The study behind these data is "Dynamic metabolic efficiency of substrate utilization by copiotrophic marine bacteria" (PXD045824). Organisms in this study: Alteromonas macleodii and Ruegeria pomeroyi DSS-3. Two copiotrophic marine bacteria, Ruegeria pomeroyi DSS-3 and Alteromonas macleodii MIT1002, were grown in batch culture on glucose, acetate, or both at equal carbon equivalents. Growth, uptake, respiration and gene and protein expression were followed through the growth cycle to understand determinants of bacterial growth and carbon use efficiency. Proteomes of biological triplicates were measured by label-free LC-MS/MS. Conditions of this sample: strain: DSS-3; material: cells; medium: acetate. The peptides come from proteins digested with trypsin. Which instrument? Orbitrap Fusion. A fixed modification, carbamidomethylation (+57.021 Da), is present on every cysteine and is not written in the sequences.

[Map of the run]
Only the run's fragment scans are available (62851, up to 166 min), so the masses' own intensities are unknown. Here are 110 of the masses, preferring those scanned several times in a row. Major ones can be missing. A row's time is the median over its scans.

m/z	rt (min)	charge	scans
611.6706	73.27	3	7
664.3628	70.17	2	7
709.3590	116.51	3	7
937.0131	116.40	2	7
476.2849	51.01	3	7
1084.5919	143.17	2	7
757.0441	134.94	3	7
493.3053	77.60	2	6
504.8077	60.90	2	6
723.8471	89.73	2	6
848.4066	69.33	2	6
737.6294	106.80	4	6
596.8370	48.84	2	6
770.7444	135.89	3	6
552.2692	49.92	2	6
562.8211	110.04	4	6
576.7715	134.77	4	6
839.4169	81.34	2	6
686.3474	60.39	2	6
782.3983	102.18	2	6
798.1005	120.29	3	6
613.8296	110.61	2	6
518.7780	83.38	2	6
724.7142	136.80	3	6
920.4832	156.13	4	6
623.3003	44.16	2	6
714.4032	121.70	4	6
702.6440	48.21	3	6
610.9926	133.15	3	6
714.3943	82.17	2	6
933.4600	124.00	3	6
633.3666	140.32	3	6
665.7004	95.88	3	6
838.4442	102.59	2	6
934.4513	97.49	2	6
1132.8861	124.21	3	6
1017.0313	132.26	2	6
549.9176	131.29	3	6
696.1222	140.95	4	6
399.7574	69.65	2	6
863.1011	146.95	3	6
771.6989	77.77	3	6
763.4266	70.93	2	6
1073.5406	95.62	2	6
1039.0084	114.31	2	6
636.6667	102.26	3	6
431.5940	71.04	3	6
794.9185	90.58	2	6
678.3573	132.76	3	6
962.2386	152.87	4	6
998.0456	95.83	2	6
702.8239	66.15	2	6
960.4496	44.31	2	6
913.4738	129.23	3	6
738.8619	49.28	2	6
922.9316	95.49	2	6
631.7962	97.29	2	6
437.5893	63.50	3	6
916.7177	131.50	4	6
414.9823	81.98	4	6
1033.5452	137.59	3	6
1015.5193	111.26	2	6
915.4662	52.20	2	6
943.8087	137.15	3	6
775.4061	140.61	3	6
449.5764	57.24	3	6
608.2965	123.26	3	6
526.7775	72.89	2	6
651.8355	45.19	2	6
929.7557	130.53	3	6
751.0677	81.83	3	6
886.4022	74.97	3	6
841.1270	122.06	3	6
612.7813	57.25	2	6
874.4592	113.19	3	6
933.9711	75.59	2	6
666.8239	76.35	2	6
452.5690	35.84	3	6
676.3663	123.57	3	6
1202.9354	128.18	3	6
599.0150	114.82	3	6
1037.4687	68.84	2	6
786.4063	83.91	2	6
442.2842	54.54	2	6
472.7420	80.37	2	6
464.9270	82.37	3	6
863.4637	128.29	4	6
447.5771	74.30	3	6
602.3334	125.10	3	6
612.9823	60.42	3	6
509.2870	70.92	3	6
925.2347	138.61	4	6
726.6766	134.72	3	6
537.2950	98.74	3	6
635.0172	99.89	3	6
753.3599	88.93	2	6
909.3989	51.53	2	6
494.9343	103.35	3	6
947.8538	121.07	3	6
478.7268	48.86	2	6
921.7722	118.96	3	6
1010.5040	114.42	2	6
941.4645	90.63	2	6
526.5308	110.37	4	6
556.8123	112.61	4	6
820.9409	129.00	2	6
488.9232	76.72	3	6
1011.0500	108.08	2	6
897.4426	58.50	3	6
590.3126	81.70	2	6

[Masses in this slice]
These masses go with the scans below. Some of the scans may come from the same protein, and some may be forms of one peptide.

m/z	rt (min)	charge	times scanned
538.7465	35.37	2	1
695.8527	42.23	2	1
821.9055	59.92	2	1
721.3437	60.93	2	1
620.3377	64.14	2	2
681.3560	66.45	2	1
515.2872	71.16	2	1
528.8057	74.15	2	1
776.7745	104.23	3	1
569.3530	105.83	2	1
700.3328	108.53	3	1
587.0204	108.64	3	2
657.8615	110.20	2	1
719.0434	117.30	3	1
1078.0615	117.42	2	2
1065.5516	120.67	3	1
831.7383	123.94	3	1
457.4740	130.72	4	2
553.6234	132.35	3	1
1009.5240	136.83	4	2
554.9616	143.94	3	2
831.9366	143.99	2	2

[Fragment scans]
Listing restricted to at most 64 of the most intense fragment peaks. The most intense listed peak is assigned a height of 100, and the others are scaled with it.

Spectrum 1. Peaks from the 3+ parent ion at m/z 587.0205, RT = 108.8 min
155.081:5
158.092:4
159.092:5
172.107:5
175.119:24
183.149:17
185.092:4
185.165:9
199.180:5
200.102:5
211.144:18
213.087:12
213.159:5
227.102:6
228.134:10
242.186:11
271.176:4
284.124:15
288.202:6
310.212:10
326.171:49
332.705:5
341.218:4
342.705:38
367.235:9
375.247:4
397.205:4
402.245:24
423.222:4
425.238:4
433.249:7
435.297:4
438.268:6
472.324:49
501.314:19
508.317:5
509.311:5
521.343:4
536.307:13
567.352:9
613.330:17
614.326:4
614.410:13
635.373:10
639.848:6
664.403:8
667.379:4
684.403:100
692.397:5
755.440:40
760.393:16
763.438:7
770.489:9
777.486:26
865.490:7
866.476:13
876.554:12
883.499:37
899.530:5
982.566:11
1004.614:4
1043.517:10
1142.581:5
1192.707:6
Sequences that fit:
1. LKPLDPLVQAPDALLR 99%
Protein: PD-(D/E)XK endonuclease-like domain-containing protein (SPO3872, Q5LLQ0)
Peak identities: [(684.403, "y6"), (472.324, "y4"), (326.171, "internal-PLD"), (755.440, "y7"), (342.705, "y6++"), (883.499, "y8"), (777.486, "b7"), (175.119, "y1"), (211.144, "internal-PL"), (183.149, "internal-PL-CO"), (284.124, "internal-APD"), (536.307, "internal-PLDPL"), (866.476, "y8-NH3"), (876.554, "b8"), (213.087, "internal-DP"), (982.566, "y9"), (242.186, "b2"), (635.373, "internal-PLDPLV"), (310.212, "internal-PLV"), (228.134, "internal-VQ"), (185.165, "internal-LV-CO"), (567.352, "b5"), (664.403, "b6"), (433.249, "y8-H2O++"), (865.490, "y8-H2O"), (438.268, "internal-PLVQ"), (288.202, "y2"), (1192.707, "y11"), (509.311, "internal-PLVQA"), (332.705, "b6++"), (172.107, "internal-QA-CO"), (213.159, "internal-LV"), (200.102, "internal-QA"), (158.092, "y1-NH3"), (667.379, "y6-NH3"), (271.176, "y2-NH3"), (425.238, "internal-DPLV"), (341.218, "internal-LVQ"), (397.205, "internal-PDAL"), (435.297, "b4-NH3"), (423.222, "internal-PLDP"), (185.092, "internal-DP-CO"), (1004.614, "b9")]
Further peaks fit a co-eluting peptide: LRDIDFPEGVLVGAVR (3+, m/z 586.00): y4 402.245, y5 501.314, b5 613.330, b6 760.393, y8 770.489, y9 899.530, b9 1043.517, b10 1142.581

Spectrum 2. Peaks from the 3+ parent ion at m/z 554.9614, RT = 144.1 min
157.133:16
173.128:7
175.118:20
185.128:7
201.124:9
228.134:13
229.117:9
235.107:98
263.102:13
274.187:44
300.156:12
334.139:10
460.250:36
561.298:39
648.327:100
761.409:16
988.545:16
Sequences that fit:
1. DFADLLGGLLSTGEVR 99%
Protein: PD-(D/E)XK endonuclease-like domain-containing protein (SPO3872, Q5LLQ0)
Peak identities: [(648.327, "y6"), (235.107, "a2"), (274.187, "y2"), (561.298, "y5"), (460.250, "y4"), (175.118, "y1"), (761.409, "y7"), (988.545, "y10"), (263.102, "b2"), (228.134, "internal-LGG"), (300.156, "internal-ADL"), (334.139, "b3"), (201.124, "internal-LS"), (229.117, "internal-DL"), (173.128, "internal-LS-CO")]

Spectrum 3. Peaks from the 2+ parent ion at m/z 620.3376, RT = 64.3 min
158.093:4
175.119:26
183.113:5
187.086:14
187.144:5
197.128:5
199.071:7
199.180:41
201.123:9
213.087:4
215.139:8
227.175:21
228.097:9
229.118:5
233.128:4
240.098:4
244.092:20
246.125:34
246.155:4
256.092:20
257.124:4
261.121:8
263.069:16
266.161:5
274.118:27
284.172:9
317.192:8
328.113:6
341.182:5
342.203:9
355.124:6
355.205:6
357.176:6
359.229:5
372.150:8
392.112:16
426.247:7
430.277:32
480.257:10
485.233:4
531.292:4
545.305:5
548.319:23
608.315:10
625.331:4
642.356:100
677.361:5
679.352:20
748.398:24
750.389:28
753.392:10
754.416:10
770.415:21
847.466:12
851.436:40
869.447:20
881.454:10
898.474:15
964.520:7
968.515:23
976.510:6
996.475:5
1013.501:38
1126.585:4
Sequences that fit:
1. LLDQQPDLAAR 99%
Protein: PD-(D/E)XK endonuclease-like domain-containing protein (SPO3872, Q5LLQ0)
Peak identities: [(642.356, "y6"), (199.180, "a2"), (1013.501, "y9"), (430.277, "y4"), (175.119, "y1"), (227.175, "b2"), (770.415, "y7"), (244.092, "internal-DQ"), (898.474, "y8"), (753.392, "y7-NH3"), (881.454, "y8-NH3"), (342.203, "b3"), (201.123, "internal-LD-CO"), (372.150, "internal-DQQ"), (317.192, "y3"), (357.176, "internal-LDQ"), (976.510, "b9-H2O"), (229.118, "internal-LD"), (677.361, "b6-H2O"), (545.305, "y5"), (996.475, "y9-NH3"), (257.124, "internal-QQ"), (246.155, "y2"), (625.331, "y6-NH3"), (213.087, "internal-PD"), (158.093, "y1-NH3"), (1126.585, "y10"), (485.233, "internal-LDQQ")]
Further peaks fit a co-eluting peptide: DGTLTAAQGTFR (2+, m/z 619.31): y4 480.257, y5 608.315, y6 679.352, y7 750.389, y8 851.436, y9 964.520

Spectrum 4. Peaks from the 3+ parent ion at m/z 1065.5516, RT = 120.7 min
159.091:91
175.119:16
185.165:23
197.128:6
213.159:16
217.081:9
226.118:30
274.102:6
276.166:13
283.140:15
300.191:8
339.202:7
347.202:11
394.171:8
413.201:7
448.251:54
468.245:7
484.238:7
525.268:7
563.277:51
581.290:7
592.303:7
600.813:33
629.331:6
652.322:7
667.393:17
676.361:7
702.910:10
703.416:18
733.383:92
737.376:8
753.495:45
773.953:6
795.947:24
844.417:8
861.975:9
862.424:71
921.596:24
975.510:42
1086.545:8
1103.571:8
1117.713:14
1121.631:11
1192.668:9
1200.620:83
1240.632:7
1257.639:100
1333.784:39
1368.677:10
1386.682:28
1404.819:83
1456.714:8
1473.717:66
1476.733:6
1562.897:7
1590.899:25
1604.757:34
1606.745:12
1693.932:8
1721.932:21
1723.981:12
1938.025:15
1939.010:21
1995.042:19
Sequences that fit:
1. LVSLALRPAPVTDAWMSEGPQLEGIDTATR 99%
Protein: PD-(D/E)XK endonuclease-like domain-containing protein (SPO3872, Q5LLQ0)
Peak identities: [(1257.639, "y12"), (733.383, "y7"), (159.091, "Imm-W"), (1404.819, "b14"), (1200.620, "y11"), (862.424, "y8"), (1473.717, "y14"), (448.251, "y4"), (563.277, "y5"), (753.495, "b7"), (975.510, "y9"), (1333.784, "b13"), (1604.757, "y15"), (600.813, "y11++"), (226.118, "internal-PQ"), (1386.682, "y13"), (1590.899, "b15"), (795.947, "b15++"), (921.596, "b9"), (185.165, "a2"), (1721.932, "b16"), (1995.042, "b19"), (667.393, "b13++"), (213.159, "b2"), (175.119, "y1"), (1938.025, "b18"), (283.140, "internal-GPQ"), (1117.713, "b11"), (276.166, "y2"), (347.202, "y3"), (1368.677, "y13-H2O"), (702.910, "b14++"), (217.081, "internal-TD"), (844.417, "y8-H2O"), (1693.932, "a16"), (300.191, "b3"), (1103.571, "y10"), (1086.545, "y10-NH3"), (413.201, "internal-PVTD"), (468.245, "internal-PQLE"), (676.361, "y6"), (592.303, "y11-NH3++"), (525.268, "internal-PQLEG"), (484.238, "internal-PVTDA"), (1562.897, "a15"), (581.290, "internal-PAPVTD"), (339.202, "internal-PQL"), (197.128, "internal-PV"), (629.331, "y12++"), (274.102, "internal-SEG")]

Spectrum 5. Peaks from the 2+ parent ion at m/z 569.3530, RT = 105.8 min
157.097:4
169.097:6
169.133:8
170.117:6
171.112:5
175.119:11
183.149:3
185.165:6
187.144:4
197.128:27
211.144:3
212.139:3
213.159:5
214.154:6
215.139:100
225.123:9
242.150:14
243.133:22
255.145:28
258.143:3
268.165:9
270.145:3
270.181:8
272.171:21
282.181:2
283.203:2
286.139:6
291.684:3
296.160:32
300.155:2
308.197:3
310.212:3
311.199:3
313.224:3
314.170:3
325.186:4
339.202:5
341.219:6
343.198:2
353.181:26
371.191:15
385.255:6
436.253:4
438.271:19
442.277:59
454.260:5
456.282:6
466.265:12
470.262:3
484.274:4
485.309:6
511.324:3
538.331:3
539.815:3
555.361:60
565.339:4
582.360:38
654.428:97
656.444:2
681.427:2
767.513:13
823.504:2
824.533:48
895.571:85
Sequences that fit:
1. EIAGIVLGLPR 99%
Protein: Putative pre-16S rRNA nuclease (SPO2350, Q5LQY2)
Peak identities: [(215.139, "a2"), (654.428, "y6"), (895.571, "y9"), (555.361, "y5"), (442.277, "y4"), (824.533, "y8"), (296.160, "b3-H2O"), (255.145, "y2-NH3"), (353.181, "b4-H2O"), (243.133, "b2"), (272.171, "y2"), (371.191, "b4"), (242.150, "internal-IAG"), (767.513, "y7"), (466.265, "b5-H2O"), (175.119, "y1"), (225.123, "b2-H2O"), (268.165, "internal-GLP"), (270.181, "internal-GIV"), (185.165, "internal-IV-CO"), (456.282, "a5"), (385.255, "y3"), (341.219, "internal-AGIV"), (213.159, "internal-IV"), (171.112, "internal-GI"), (565.339, "b6-H2O"), (484.274, "b5"), (314.170, "b3"), (211.144, "internal-LP"), (183.149, "internal-LP-CO"), (538.331, "y5-NH3"), (343.198, "a4")]
Further peaks fit a co-eluting peptide: GDLGVELPVAAVPPIQK (3+, m/z 568.33): b3 286.139, y4 485.309, y5 582.360, y6 681.427, y8 823.504

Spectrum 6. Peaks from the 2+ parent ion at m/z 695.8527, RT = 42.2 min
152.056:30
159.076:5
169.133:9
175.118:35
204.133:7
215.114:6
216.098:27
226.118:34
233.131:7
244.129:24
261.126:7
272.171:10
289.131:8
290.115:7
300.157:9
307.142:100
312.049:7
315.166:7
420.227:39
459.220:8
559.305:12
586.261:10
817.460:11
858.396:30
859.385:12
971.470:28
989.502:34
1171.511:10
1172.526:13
Sequences that fit: unassigned

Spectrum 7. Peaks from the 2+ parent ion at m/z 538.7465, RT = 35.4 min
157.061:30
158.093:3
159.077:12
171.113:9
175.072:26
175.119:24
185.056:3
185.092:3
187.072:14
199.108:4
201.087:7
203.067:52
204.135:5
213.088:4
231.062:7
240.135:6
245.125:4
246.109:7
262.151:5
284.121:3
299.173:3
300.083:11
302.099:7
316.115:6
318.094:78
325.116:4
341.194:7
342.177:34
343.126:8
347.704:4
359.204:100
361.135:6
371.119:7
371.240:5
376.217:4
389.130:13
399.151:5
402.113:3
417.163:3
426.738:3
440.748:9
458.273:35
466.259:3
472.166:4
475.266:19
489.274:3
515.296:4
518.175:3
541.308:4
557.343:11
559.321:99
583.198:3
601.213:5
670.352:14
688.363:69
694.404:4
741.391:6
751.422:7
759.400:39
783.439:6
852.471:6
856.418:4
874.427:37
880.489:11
Sequences that fit:
1. SDDAETVPSR 99%
Protein: PD-(D/E)XK endonuclease-like domain-containing protein (SPO3872, Q5LLQ0)
Peak identities: [(359.204, "y3"), (559.321, "y5"), (318.094, "b3"), (688.363, "y6"), (203.067, "b2"), (759.400, "y7"), (874.427, "y8"), (458.273, "y4"), (342.177, "y3-NH3"), (175.072, "a2"), (175.119, "y1"), (670.352, "y6-H2O"), (187.072, "internal-DA"), (389.130, "b4"), (159.077, "internal-DA-CO"), (300.083, "b3-H2O"), (201.087, "internal-AE"), (341.194, "y3-H2O"), (302.099, "internal-DDA"), (371.119, "b4-H2O"), (231.062, "internal-DD"), (361.135, "a4"), (741.391, "y7-H2O"), (316.115, "internal-DAE"), (601.213, "b6-H2O"), (262.151, "y2"), (856.418, "y8-H2O"), (541.308, "y5-H2O"), (245.125, "y2-NH3"), (185.092, "internal-PS"), (417.163, "internal-DAET"), (185.056, "b2-H2O"), (518.175, "b5"), (158.093, "y1-NH3")]

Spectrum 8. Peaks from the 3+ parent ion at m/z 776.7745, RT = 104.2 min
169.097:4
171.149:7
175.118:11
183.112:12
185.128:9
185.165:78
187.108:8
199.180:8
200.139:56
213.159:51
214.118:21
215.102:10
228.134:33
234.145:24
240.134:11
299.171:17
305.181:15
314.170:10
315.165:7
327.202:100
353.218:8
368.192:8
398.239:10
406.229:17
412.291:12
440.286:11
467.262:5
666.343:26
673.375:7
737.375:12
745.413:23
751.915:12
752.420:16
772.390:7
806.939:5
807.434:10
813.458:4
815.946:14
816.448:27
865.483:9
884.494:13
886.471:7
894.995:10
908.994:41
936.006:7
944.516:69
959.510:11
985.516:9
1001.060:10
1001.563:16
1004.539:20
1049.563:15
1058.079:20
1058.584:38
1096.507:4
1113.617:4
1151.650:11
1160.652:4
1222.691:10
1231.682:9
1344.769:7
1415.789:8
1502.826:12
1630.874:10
Sequences that fit: unassigned

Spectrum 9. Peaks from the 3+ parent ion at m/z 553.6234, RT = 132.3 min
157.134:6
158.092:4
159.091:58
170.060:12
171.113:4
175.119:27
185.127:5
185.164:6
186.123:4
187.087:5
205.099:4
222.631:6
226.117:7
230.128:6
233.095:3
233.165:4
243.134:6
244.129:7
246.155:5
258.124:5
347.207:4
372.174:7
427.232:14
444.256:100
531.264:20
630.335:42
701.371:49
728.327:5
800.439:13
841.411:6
Sequences that fit:
1. AATMLEELVAWPTAR 99%
Protein: PD-(D/E)XK endonuclease-like domain-containing protein (SPO3872, Q5LLQ0)
Peak identities: [(444.256, "y4"), (159.091, "Imm-W"), (701.371, "y6"), (630.335, "y5"), (175.119, "y1"), (427.232, "y4-NH3"), (800.439, "y7"), (372.174, "internal-LEE"), (226.117, "b3-H2O"), (244.129, "b3"), (841.411, "b8-H2O"), (222.631, "y4++"), (230.128, "internal-AW-CO"), (243.134, "internal-LE"), (246.155, "y2"), (258.124, "internal-AW"), (728.327, "b7-H2O"), (171.113, "internal-VA"), (347.207, "y3"), (158.092, "y1-NH3"), (205.099, "internal-TM-CO"), (233.095, "internal-TM")]

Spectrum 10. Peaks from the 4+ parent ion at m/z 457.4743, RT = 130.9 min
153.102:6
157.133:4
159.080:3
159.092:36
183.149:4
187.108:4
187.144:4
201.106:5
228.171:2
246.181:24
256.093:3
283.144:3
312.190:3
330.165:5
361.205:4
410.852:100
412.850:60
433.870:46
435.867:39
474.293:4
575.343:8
Sequences that fit: no reliable match

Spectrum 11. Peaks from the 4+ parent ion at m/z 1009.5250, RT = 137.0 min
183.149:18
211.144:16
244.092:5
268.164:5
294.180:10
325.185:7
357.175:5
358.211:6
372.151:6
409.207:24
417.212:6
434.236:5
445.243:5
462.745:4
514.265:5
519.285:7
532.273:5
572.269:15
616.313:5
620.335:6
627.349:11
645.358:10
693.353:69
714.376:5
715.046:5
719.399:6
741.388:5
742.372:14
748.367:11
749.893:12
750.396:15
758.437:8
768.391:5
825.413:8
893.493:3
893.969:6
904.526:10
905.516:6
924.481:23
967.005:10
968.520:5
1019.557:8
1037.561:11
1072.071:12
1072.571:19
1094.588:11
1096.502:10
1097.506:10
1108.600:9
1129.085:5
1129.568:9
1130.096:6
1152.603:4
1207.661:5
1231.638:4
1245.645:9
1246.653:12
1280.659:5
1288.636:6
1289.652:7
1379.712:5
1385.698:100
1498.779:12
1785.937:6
Sequences that fit:
1. GLPPVDYPVGVIAGDQSLNPIFSSIIPGPDDGKVSVASTR 90%
Protein: Lipase, putative (SPO0890, Q5LV12)
Peak identities: [(1385.698, "y14"), (693.353, "y14++"), (409.207, "internal-PPVD"), (1072.571, "y21++ 13C"), (183.149, "internal-LP-CO"), (211.144, "internal-LP"), (572.269, "internal-PPVDY"), (750.396, "y15++ 13C"), (742.372, "b7"), (1072.071, "y21++"), (1498.779, "y15"), (749.893, "y15++"), (1094.588, "b11"), (967.005, "y19++"), (904.526, "y9"), (645.358, "internal-PIFSSI"), (294.180, "internal-PPV"), (1019.557, "y10"), (325.185, "internal-LNP"), (719.399, "y7"), (620.335, "y6"), (372.151, "internal-AGDQ"), (358.211, "internal-PIF"), (417.212, "y4-NH3"), (1785.937, "y18"), (1288.636, "y13"), (244.092, "internal-DQ"), (741.388, "y15-NH3++"), (357.175, "internal-IAGD"), (714.376, "a7"), (1207.661, "b12"), (616.313, "y12++"), (1129.085, "y22++"), (715.046, "y21+++"), (532.273, "internal-PIFSS"), (434.236, "y4"), (445.243, "internal-PIFS"), (268.164, "b3"), (1231.638, "y12")]

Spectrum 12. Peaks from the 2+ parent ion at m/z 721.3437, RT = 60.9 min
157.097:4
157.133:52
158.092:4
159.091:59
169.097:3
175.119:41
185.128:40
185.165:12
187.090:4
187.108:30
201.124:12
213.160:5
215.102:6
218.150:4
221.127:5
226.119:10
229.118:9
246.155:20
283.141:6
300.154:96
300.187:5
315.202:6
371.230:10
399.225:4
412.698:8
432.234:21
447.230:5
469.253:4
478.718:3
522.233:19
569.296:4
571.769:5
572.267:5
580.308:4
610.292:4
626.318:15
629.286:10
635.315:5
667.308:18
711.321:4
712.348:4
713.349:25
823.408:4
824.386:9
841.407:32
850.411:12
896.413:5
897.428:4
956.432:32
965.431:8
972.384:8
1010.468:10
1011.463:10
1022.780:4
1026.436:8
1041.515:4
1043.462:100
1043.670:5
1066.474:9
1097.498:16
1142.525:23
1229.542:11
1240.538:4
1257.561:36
Sequences that fit:
1. ALDVSDQSGHWAR 99%
Protein: PD-(D/E)XK endonuclease-like domain-containing protein (SPO3872, Q5LLQ0)
Peak identities: [(1043.462, "y9"), (300.154, "b3"), (159.091, "Imm-W"), (157.133, "a2"), (175.119, "y1"), (185.128, "b2"), (1257.561, "y11"), (841.407, "y7"), (956.432, "y8"), (187.108, "internal-VS"), (713.349, "y6"), (1142.525, "y10"), (432.234, "y3"), (246.155, "y2"), (522.233, "y9++"), (626.318, "y5"), (201.124, "internal-LD-CO"), (1011.463, "b10 13C"), (371.230, "a4"), (1010.468, "b10"), (629.286, "y11++"), (824.386, "y7-NH3"), (229.118, "internal-LD"), (1026.436, "y9-NH3"), (412.698, "y7-NH3++"), (215.102, "internal-DV"), (572.267, "y10++ 13C"), (571.769, "y10++"), (712.348, "p-H2O++"), (569.296, "y4"), (711.321, "b7-H2O"), (823.408, "y7-H2O"), (1240.538, "y11-NH3"), (399.225, "b4"), (158.092, "y1-NH3"), (169.097, "internal-VS-H2O"), (478.718, "y8++")]

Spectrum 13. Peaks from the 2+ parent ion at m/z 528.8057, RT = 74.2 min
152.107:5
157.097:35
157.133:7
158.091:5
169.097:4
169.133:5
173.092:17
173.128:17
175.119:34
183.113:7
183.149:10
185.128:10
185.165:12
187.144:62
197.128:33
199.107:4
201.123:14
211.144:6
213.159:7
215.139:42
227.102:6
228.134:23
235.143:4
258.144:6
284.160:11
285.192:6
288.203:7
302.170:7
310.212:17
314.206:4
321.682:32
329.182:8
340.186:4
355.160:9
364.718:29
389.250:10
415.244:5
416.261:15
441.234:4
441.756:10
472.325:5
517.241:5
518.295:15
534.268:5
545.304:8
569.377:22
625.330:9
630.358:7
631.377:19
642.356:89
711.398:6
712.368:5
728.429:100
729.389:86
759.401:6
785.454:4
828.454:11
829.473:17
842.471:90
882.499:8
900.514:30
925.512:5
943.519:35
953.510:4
Sequences that fit:
1. GVATPLETIR 99%
Protein: Putative pre-16S rRNA nuclease (SPO2350, Q5LQY2)
Peak identities: [(728.429, "y6"), (157.097, "b2"), (175.119, "y1"), (900.514, "y8"), (364.718, "y6++"), (228.134, "b3"), (631.377, "y5"), (829.473, "y7"), (518.295, "y4"), (389.250, "y3"), (441.756, "y8-H2O++"), (329.182, "b4"), (882.499, "b9"), (288.203, "y2"), (711.398, "y6-NH3"), (158.091, "y1-NH3"), (415.244, "y7++"), (340.186, "internal-PLE"), (441.234, "internal-TPLE")]
Further peaks fit a co-eluting peptide: ITLSPEQLR (2+, m/z 528.81): b2 215.139, y3 416.261, y4 545.304, y5 642.356, y6 729.389, y7 842.471, y8 943.519

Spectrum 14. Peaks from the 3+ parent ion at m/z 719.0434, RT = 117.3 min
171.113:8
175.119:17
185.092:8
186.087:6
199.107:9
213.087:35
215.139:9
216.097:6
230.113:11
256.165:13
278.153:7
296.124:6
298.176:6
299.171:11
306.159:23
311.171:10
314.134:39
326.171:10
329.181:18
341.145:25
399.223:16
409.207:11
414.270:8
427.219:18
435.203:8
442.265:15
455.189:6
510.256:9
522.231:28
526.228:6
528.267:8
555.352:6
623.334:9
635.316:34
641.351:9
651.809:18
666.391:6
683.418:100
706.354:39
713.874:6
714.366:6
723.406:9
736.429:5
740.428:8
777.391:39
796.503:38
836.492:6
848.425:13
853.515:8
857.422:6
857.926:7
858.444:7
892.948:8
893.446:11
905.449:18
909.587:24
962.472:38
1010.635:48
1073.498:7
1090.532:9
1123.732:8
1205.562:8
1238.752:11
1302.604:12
Sequences that fit:
1. LTNLLQGLPDQGGAAALSEMR 99%
Protein: PD-(D/E)XK endonuclease-like domain-containing protein (SPO3872, Q5LLQ0)
Peak identities: [(777.391, "y7"), (706.354, "y6"), (962.472, "y10"), (213.087, "internal-PD"), (635.316, "y5"), (522.231, "y4"), (341.145, "internal-PDQ"), (306.159, "y2"), (329.181, "b3"), (651.809, "y13++"), (905.449, "y9"), (175.119, "y1"), (442.265, "b4"), (256.165, "internal-AAL"), (848.425, "y8"), (1302.604, "y13"), (299.171, "internal-LQG"), (311.171, "b3-H2O"), (326.171, "internal-LPD"), (1090.532, "y11"), (215.139, "b2"), (723.406, "b7-NH3"), (853.515, "b8"), (740.428, "b7"), (1205.562, "y12"), (435.203, "y3"), (171.113, "internal-GL"), (414.270, "a4"), (185.092, "internal-PD-CO"), (1073.498, "y11-NH3"), (857.926, "y17++ 13C"), (186.087, "internal-QG"), (555.352, "b5"), (836.492, "b8-NH3"), (216.097, "internal-TN"), (526.228, "internal-PDQGGA"), (455.189, "internal-PDQGG"), (857.422, "y17++")]
Further peaks fit a co-eluting peptide: TPDITLLPIGGLAR (2+, m/z 718.93): b2 199.107, b3 314.134, b4 427.219, b5 528.267, b6 641.351, y7 683.418, y8 796.503, y9 909.587, y10 1010.635, y12 1238.752

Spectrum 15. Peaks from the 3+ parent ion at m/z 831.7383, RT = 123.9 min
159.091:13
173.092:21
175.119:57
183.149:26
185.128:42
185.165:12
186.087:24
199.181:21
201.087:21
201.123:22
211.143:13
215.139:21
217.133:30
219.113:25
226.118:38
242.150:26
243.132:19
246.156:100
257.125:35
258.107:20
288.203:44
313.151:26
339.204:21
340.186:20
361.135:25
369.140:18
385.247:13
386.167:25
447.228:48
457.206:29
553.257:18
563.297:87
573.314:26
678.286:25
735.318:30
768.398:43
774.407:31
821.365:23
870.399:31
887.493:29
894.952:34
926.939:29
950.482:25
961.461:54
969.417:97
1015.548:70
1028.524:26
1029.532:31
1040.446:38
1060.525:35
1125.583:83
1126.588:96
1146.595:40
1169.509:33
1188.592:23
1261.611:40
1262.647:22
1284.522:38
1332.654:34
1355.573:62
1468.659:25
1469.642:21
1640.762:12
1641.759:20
Sequences that fit:
1. AGQEALAIVTALADEAPHGGEMDAR 99%
Protein: PD-(D/E)XK endonuclease-like domain-containing protein (SPO3872, Q5LLQ0)
Peak identities: [(246.156, "y2"), (969.417, "y9"), (1355.573, "y13"), (175.119, "y1"), (1284.522, "y12"), (1040.446, "y10"), (257.125, "b3"), (1169.509, "y11"), (870.399, "y17++"), (735.318, "y7"), (926.939, "y18++"), (457.206, "b5"), (386.167, "b4"), (1468.659, "y14"), (678.286, "y6"), (1641.759, "y16 13C"), (369.140, "b4-NH3"), (553.257, "b6-NH3"), (385.247, "internal-AIVT"), (1640.762, "y16")]

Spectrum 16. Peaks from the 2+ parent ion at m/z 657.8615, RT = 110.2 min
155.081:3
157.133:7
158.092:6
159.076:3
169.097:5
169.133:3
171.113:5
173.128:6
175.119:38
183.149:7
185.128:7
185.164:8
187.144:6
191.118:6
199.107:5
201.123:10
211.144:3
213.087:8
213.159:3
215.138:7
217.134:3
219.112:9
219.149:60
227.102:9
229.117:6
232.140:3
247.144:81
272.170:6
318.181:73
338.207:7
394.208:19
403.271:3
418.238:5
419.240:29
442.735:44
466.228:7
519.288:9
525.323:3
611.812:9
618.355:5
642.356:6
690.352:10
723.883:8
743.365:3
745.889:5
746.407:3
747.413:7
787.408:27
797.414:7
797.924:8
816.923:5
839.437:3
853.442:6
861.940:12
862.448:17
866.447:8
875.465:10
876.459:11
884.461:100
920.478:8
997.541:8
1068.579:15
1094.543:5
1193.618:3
Sequences that fit:
1. VFALPPGVDFPR 99%
Protein: PD-(D/E)XK endonuclease-like domain-containing protein (SPO3872, Q5LLQ0)
Peak identities: [(884.461, "y8"), (247.144, "b2"), (318.181, "b3"), (219.149, "a2"), (442.735, "y8++"), (175.119, "y1"), (419.240, "y3"), (787.408, "y7"), (394.208, "y7++"), (1068.579, "y10"), (690.352, "y6"), (219.112, "internal-FA"), (997.541, "y9"), (866.447, "y8-H2O"), (185.128, "internal-AL"), (183.149, "internal-LP-CO"), (157.133, "internal-AL-CO"), (466.228, "internal-PPGVD"), (191.118, "internal-FA-CO"), (158.092, "y1-NH3"), (272.170, "y2"), (155.081, "internal-PG"), (211.144, "internal-LP")]

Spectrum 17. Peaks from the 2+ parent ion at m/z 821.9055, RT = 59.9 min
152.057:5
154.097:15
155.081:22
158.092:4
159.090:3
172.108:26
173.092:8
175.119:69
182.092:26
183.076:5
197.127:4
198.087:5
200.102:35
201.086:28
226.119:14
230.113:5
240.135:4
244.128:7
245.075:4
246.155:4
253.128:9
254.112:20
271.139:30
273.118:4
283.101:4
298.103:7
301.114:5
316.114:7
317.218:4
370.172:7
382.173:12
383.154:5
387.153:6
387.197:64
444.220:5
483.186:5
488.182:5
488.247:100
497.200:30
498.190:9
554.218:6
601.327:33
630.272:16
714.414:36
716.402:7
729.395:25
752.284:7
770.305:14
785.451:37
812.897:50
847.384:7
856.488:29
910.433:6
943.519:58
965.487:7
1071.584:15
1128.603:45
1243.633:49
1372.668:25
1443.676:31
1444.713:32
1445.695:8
Sequences that fit:
1. QAAEDGQSAALITPDR 99%
Protein: PD-(D/E)XK endonuclease-like domain-containing protein (SPO3872, Q5LLQ0)
Peak identities: [(488.247, "y4"), (175.119, "y1"), (387.197, "y3"), (943.519, "y9"), (812.897, "p-H2O++"), (1243.633, "y12"), (1128.603, "y11"), (785.451, "y7"), (714.414, "y6"), (200.102, "b2"), (601.327, "y5"), (271.139, "b3"), (497.200, "b5-H2O"), (856.488, "y8"), (201.086, "internal-AE"), (172.108, "a2"), (182.092, "b2-H2O"), (1372.668, "y13"), (254.112, "b3-NH3"), (1071.584, "y10"), (382.173, "b4-H2O"), (253.128, "b3-H2O"), (173.092, "internal-AE-CO"), (316.114, "internal-AED"), (298.103, "internal-AED-H2O"), (370.172, "y3-NH3"), (387.153, "internal-AAED"), (554.218, "b6-H2O"), (301.114, "internal-DGQ"), (183.076, "b2-NH3"), (383.154, "b4-NH3"), (230.113, "internal-SAA"), (273.118, "y2-NH3"), (158.092, "y1-NH3"), (245.075, "internal-ED")]

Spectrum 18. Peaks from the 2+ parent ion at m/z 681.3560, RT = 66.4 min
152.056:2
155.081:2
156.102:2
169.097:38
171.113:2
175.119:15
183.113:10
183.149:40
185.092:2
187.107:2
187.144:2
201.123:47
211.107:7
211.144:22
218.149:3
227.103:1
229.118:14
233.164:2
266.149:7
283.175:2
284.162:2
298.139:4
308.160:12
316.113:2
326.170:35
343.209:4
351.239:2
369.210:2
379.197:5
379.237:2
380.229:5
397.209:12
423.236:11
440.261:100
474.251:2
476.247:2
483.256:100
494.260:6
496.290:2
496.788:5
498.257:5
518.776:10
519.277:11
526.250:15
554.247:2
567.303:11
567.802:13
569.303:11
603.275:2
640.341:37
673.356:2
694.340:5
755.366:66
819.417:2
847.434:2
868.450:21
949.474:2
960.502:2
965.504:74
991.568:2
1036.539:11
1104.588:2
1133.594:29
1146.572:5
Sequences that fit:
1. EVPAPLDAEPPAR 99%
Protein: PD-(D/E)XK endonuclease-like domain-containing protein (SPO3872, Q5LLQ0)
Peak identities: [(440.261, "y4"), (483.256, "y9++"), (965.504, "y9"), (755.366, "y7"), (201.123, "a2"), (183.149, "internal-PL-CO"), (169.097, "internal-PA"), (640.341, "y6"), (326.170, "b3"), (1133.594, "y11"), (211.144, "internal-PL"), (868.450, "y8"), (526.250, "internal-PLDAE"), (175.119, "y1"), (229.118, "b2"), (567.802, "y11++ 13C"), (397.209, "b4"), (308.160, "b3-H2O"), (569.303, "y5"), (1036.539, "y10"), (423.236, "y4-NH3"), (519.277, "y10++ 13C"), (567.303, "y11++"), (518.776, "y10++"), (211.107, "b2-H2O"), (266.149, "internal-PAP"), (494.260, "b5"), (379.197, "b4-H2O"), (343.209, "y3"), (298.139, "internal-AEP"), (474.251, "y9-H2O++"), (476.247, "b5-H2O"), (316.113, "internal-DAE"), (369.210, "a4"), (227.103, "internal-EP")]

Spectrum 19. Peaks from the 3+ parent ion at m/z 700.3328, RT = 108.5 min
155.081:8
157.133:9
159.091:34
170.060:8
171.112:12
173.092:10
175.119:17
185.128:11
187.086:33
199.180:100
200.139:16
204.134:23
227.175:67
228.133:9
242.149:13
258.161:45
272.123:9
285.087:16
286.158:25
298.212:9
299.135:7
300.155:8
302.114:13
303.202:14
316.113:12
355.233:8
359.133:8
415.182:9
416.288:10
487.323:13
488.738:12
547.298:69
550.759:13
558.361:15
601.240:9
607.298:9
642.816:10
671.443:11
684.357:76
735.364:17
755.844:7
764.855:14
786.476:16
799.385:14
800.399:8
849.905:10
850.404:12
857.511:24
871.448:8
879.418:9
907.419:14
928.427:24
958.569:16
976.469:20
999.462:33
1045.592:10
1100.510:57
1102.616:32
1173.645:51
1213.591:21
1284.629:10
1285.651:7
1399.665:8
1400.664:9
Sequences that fit:
1. VWDGLEDALTAEDHPQFR 99%
Protein: PD-(D/E)XK endonuclease-like domain-containing protein (SPO3872, Q5LLQ0)
Peak identities: [(684.357, "y5"), (547.298, "y4"), (258.161, "a2"), (159.091, "Imm-W"), (286.158, "b2"), (928.427, "y7"), (1213.591, "y10"), (175.119, "y1"), (799.385, "y6"), (907.419, "y16++"), (764.855, "y13++"), (302.114, "internal-WD"), (550.759, "y9++"), (171.112, "internal-GL"), (850.404, "y15++ 13C"), (316.113, "internal-EDA"), (185.128, "internal-AL"), (642.816, "y11++"), (173.092, "internal-TA"), (849.905, "y15++"), (1284.629, "y11"), (415.182, "internal-DGLE"), (607.298, "y10++"), (1400.664, "y12 13C"), (157.133, "internal-AL-CO"), (300.155, "internal-GLE"), (155.081, "internal-TA-H2O"), (359.133, "internal-WDG"), (1399.665, "y12"), (755.844, "y13-H2O++")]
Further peaks fit a co-eluting peptide: LLAGSTADLAALVGK (2+, m/z 700.41): y2 204.134, b2 227.175, b3 298.212, y3 303.202, b4 355.233, y4 416.288, y5 487.323, y6 558.361, y7 671.443, y9 857.511, y11 1045.592, y12 1102.616, y13 1173.645

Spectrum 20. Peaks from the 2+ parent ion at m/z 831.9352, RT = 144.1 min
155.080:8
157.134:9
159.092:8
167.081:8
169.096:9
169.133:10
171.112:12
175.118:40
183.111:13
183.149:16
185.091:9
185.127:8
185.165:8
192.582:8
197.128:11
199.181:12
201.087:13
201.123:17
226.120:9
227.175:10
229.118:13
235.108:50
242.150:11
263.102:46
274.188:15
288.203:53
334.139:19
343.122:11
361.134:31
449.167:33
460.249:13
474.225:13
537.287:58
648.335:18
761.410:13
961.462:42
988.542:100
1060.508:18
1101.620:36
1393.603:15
Same neutral mass as scan 2, at another charge and at about the same time. Shared peaks include scan 2's b2, b3, y1, y2, y4, y6, y7 and y10.
Sequences that fit:
1. DFADLLGGLLSTGEVR 99%
Protein: PD-(D/E)XK endonuclease-like domain-containing protein (SPO3872, Q5LLQ0)
Peak identities: [(988.542, "y10"), (235.108, "a2"), (263.102, "b2"), (175.118, "y1"), (1101.620, "y11"), (449.167, "b4"), (334.139, "b3"), (648.335, "y6"), (201.123, "internal-LS"), (274.188, "y2"), (761.410, "y7"), (229.118, "internal-DL"), (460.249, "y4"), (183.111, "internal-LS-H2O"), (171.112, "internal-LG"), (199.181, "internal-LL-CO"), (227.175, "internal-LL")]

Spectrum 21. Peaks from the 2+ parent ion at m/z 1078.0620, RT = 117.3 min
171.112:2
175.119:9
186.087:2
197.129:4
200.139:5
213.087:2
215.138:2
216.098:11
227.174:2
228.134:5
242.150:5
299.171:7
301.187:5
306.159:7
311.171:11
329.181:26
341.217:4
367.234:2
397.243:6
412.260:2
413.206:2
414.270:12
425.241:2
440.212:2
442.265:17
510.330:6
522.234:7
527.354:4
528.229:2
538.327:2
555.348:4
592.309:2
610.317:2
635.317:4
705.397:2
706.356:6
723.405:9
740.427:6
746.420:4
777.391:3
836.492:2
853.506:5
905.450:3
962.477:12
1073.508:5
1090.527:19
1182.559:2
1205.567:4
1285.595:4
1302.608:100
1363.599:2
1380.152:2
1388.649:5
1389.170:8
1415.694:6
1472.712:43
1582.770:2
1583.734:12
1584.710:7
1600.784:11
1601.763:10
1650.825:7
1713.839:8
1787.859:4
Same neutral mass as scan 14, in a different charge state and at about the same time. Shared peaks include scan 14's y4, y5, y6, y7, y9, y10, y11 and y13.
Sequences that fit:
1. LTNLLQGLPDQGGAAALSEMR 99%
Protein: PD-(D/E)XK endonuclease-like domain-containing protein (SPO3872, Q5LLQ0)
Peak identities: [(1302.608, "y13"), (1472.712, "y15"), (329.181, "b3"), (1090.527, "y11"), (442.265, "b4"), (962.477, "y10"), (414.270, "a4"), (1583.734, "y16-NH3"), (216.098, "internal-TN"), (1600.784, "y16"), (311.171, "b3-H2O"), (175.119, "y1"), (723.405, "b7-NH3"), (299.171, "internal-LQG"), (306.159, "y2"), (522.234, "y4"), (740.427, "b7"), (1415.694, "y14"), (706.356, "y6"), (242.150, "internal-LQ"), (228.134, "internal-NL"), (853.506, "b8"), (301.187, "a3"), (200.139, "internal-NL-CO"), (1073.508, "y11-NH3"), (555.348, "b5"), (527.354, "a5"), (197.129, "b2-H2O"), (341.217, "internal-NLL"), (635.317, "y5"), (777.391, "y7"), (905.450, "y9"), (836.492, "b8-NH3"), (227.174, "internal-LL"), (215.138, "b2"), (171.112, "internal-GL"), (538.327, "b5-NH3"), (1582.770, "y16-H2O"), (186.087, "internal-QG"), (425.241, "b4-NH3"), (213.087, "internal-PD")]

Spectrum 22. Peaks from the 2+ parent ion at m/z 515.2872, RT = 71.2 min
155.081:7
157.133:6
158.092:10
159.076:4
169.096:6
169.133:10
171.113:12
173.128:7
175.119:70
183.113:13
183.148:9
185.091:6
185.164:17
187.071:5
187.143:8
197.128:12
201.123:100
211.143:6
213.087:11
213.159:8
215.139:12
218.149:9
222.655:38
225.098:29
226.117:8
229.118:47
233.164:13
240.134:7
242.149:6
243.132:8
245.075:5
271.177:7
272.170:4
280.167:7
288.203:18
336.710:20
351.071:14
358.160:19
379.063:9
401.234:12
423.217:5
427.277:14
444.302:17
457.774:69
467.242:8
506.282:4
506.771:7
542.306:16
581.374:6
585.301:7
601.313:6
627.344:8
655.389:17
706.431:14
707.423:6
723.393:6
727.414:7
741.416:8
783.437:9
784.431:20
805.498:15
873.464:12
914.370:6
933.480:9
Sequences that fit:
1. DLELDLRR 99%
Protein: PD-(D/E)XK endonuclease-like domain-containing protein (SPO3872, Q5LLQ0)
Peak identities: [(201.123, "a2"), (175.119, "y1"), (457.774, "y7++"), (229.118, "b2"), (784.431, "y6-NH3"), (336.710, "y5++"), (358.160, "b3"), (655.389, "y5-NH3"), (444.302, "y3"), (542.306, "y4-NH3"), (427.277, "y3-NH3"), (215.139, "internal-LE-CO"), (401.234, "y6++"), (158.092, "y1-NH3"), (783.437, "y6-H2O"), (243.132, "internal-LE"), (280.167, "y4++"), (506.771, "p-NH3++"), (506.282, "p-H2O++")]

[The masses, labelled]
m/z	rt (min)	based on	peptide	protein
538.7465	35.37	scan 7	SDDAETVPSR	PD-(D/E)XK endonuclease-like domain-containing protein (Q5LLQ0)
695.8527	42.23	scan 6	not assigned	-
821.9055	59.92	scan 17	QAAEDGQSAALITPDR	PD-(D/E)XK endonuclease-like domain-containing protein (Q5LLQ0)
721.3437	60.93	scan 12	ALDVSDQSGHWAR	PD-(D/E)XK endonuclease-like domain-containing protein (Q5LLQ0)
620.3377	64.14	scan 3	LLDQQPDLAAR	PD-(D/E)XK endonuclease-like domain-containing protein (Q5LLQ0)
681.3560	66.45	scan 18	EVPAPLDAEPPAR	PD-(D/E)XK endonuclease-like domain-containing protein (Q5LLQ0)
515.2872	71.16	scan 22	DLELDLRR	PD-(D/E)XK endonuclease-like domain-containing protein (Q5LLQ0)
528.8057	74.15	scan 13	GVATPLETIR	SPO2350
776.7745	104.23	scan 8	not assigned	-
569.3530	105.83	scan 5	EIAGIVLGLPR	SPO2350
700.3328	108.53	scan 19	VWDGLEDALTAEDHPQFR	PD-(D/E)XK endonuclease-like domain-containing protein (Q5LLQ0)
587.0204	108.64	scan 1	LKPLDPLVQAPDALLR	PD-(D/E)XK endonuclease-like domain-containing protein (Q5LLQ0)
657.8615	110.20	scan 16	VFALPPGVDFPR	PD-(D/E)XK endonuclease-like domain-containing protein (Q5LLQ0)
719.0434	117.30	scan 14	LTNLLQGLPDQGGAAALSEMR	PD-(D/E)XK endonuclease-like domain-containing protein (Q5LLQ0)
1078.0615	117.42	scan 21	LTNLLQGLPDQGGAAALSEMR	PD-(D/E)XK endonuclease-like domain-containing protein (Q5LLQ0)
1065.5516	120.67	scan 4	LVSLALRPAPVTDAWMSEGPQLEGIDTATR	PD-(D/E)XK endonuclease-like domain-containing protein (Q5LLQ0)
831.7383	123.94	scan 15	AGQEALAIVTALADEAPHGGEMDAR	PD-(D/E)XK endonuclease-like domain-containing protein (Q5LLQ0)
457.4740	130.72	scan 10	not assigned	-
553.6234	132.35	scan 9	AATMLEELVAWPTAR	PD-(D/E)XK endonuclease-like domain-containing protein (Q5LLQ0)
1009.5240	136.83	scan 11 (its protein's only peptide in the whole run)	GLPPVDYPVGVIAGDQSLNPIFSSIIPGPDDGKVSVASTR	Lipase, putative (Q5LV12) (rests on one peptide)
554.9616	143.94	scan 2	DFADLLGGLLSTGEVR	PD-(D/E)XK endonuclease-like domain-containing protein (Q5LLQ0)
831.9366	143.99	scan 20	DFADLLGGLLSTGEVR	PD-(D/E)XK endonuclease-like domain-containing protein (Q5LLQ0)

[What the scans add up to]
- Scans 1, 2, 3, 4, 7, 9, 12, 14, 15, 16, 17, 18, 19, 20, 21 and 22: 14 peptides of PD-(D/E)XK endonuclease-like domain-containing protein (SPO3872, Q5LLQ0). These scans cover residues 10-21, 105-115, 144-156, 241-258, 289-318, 341-356, 430-437, 510-550, 636-645, 650-670, 731-746, 777-791 and 908-920 of its 975 residues.
- Scans 5 and 13: 2 peptides of Putative pre-16S rRNA nuclease (SPO2350, Q5LQY2). These scans cover residues 39-48 and 67-77 of its 154 residues.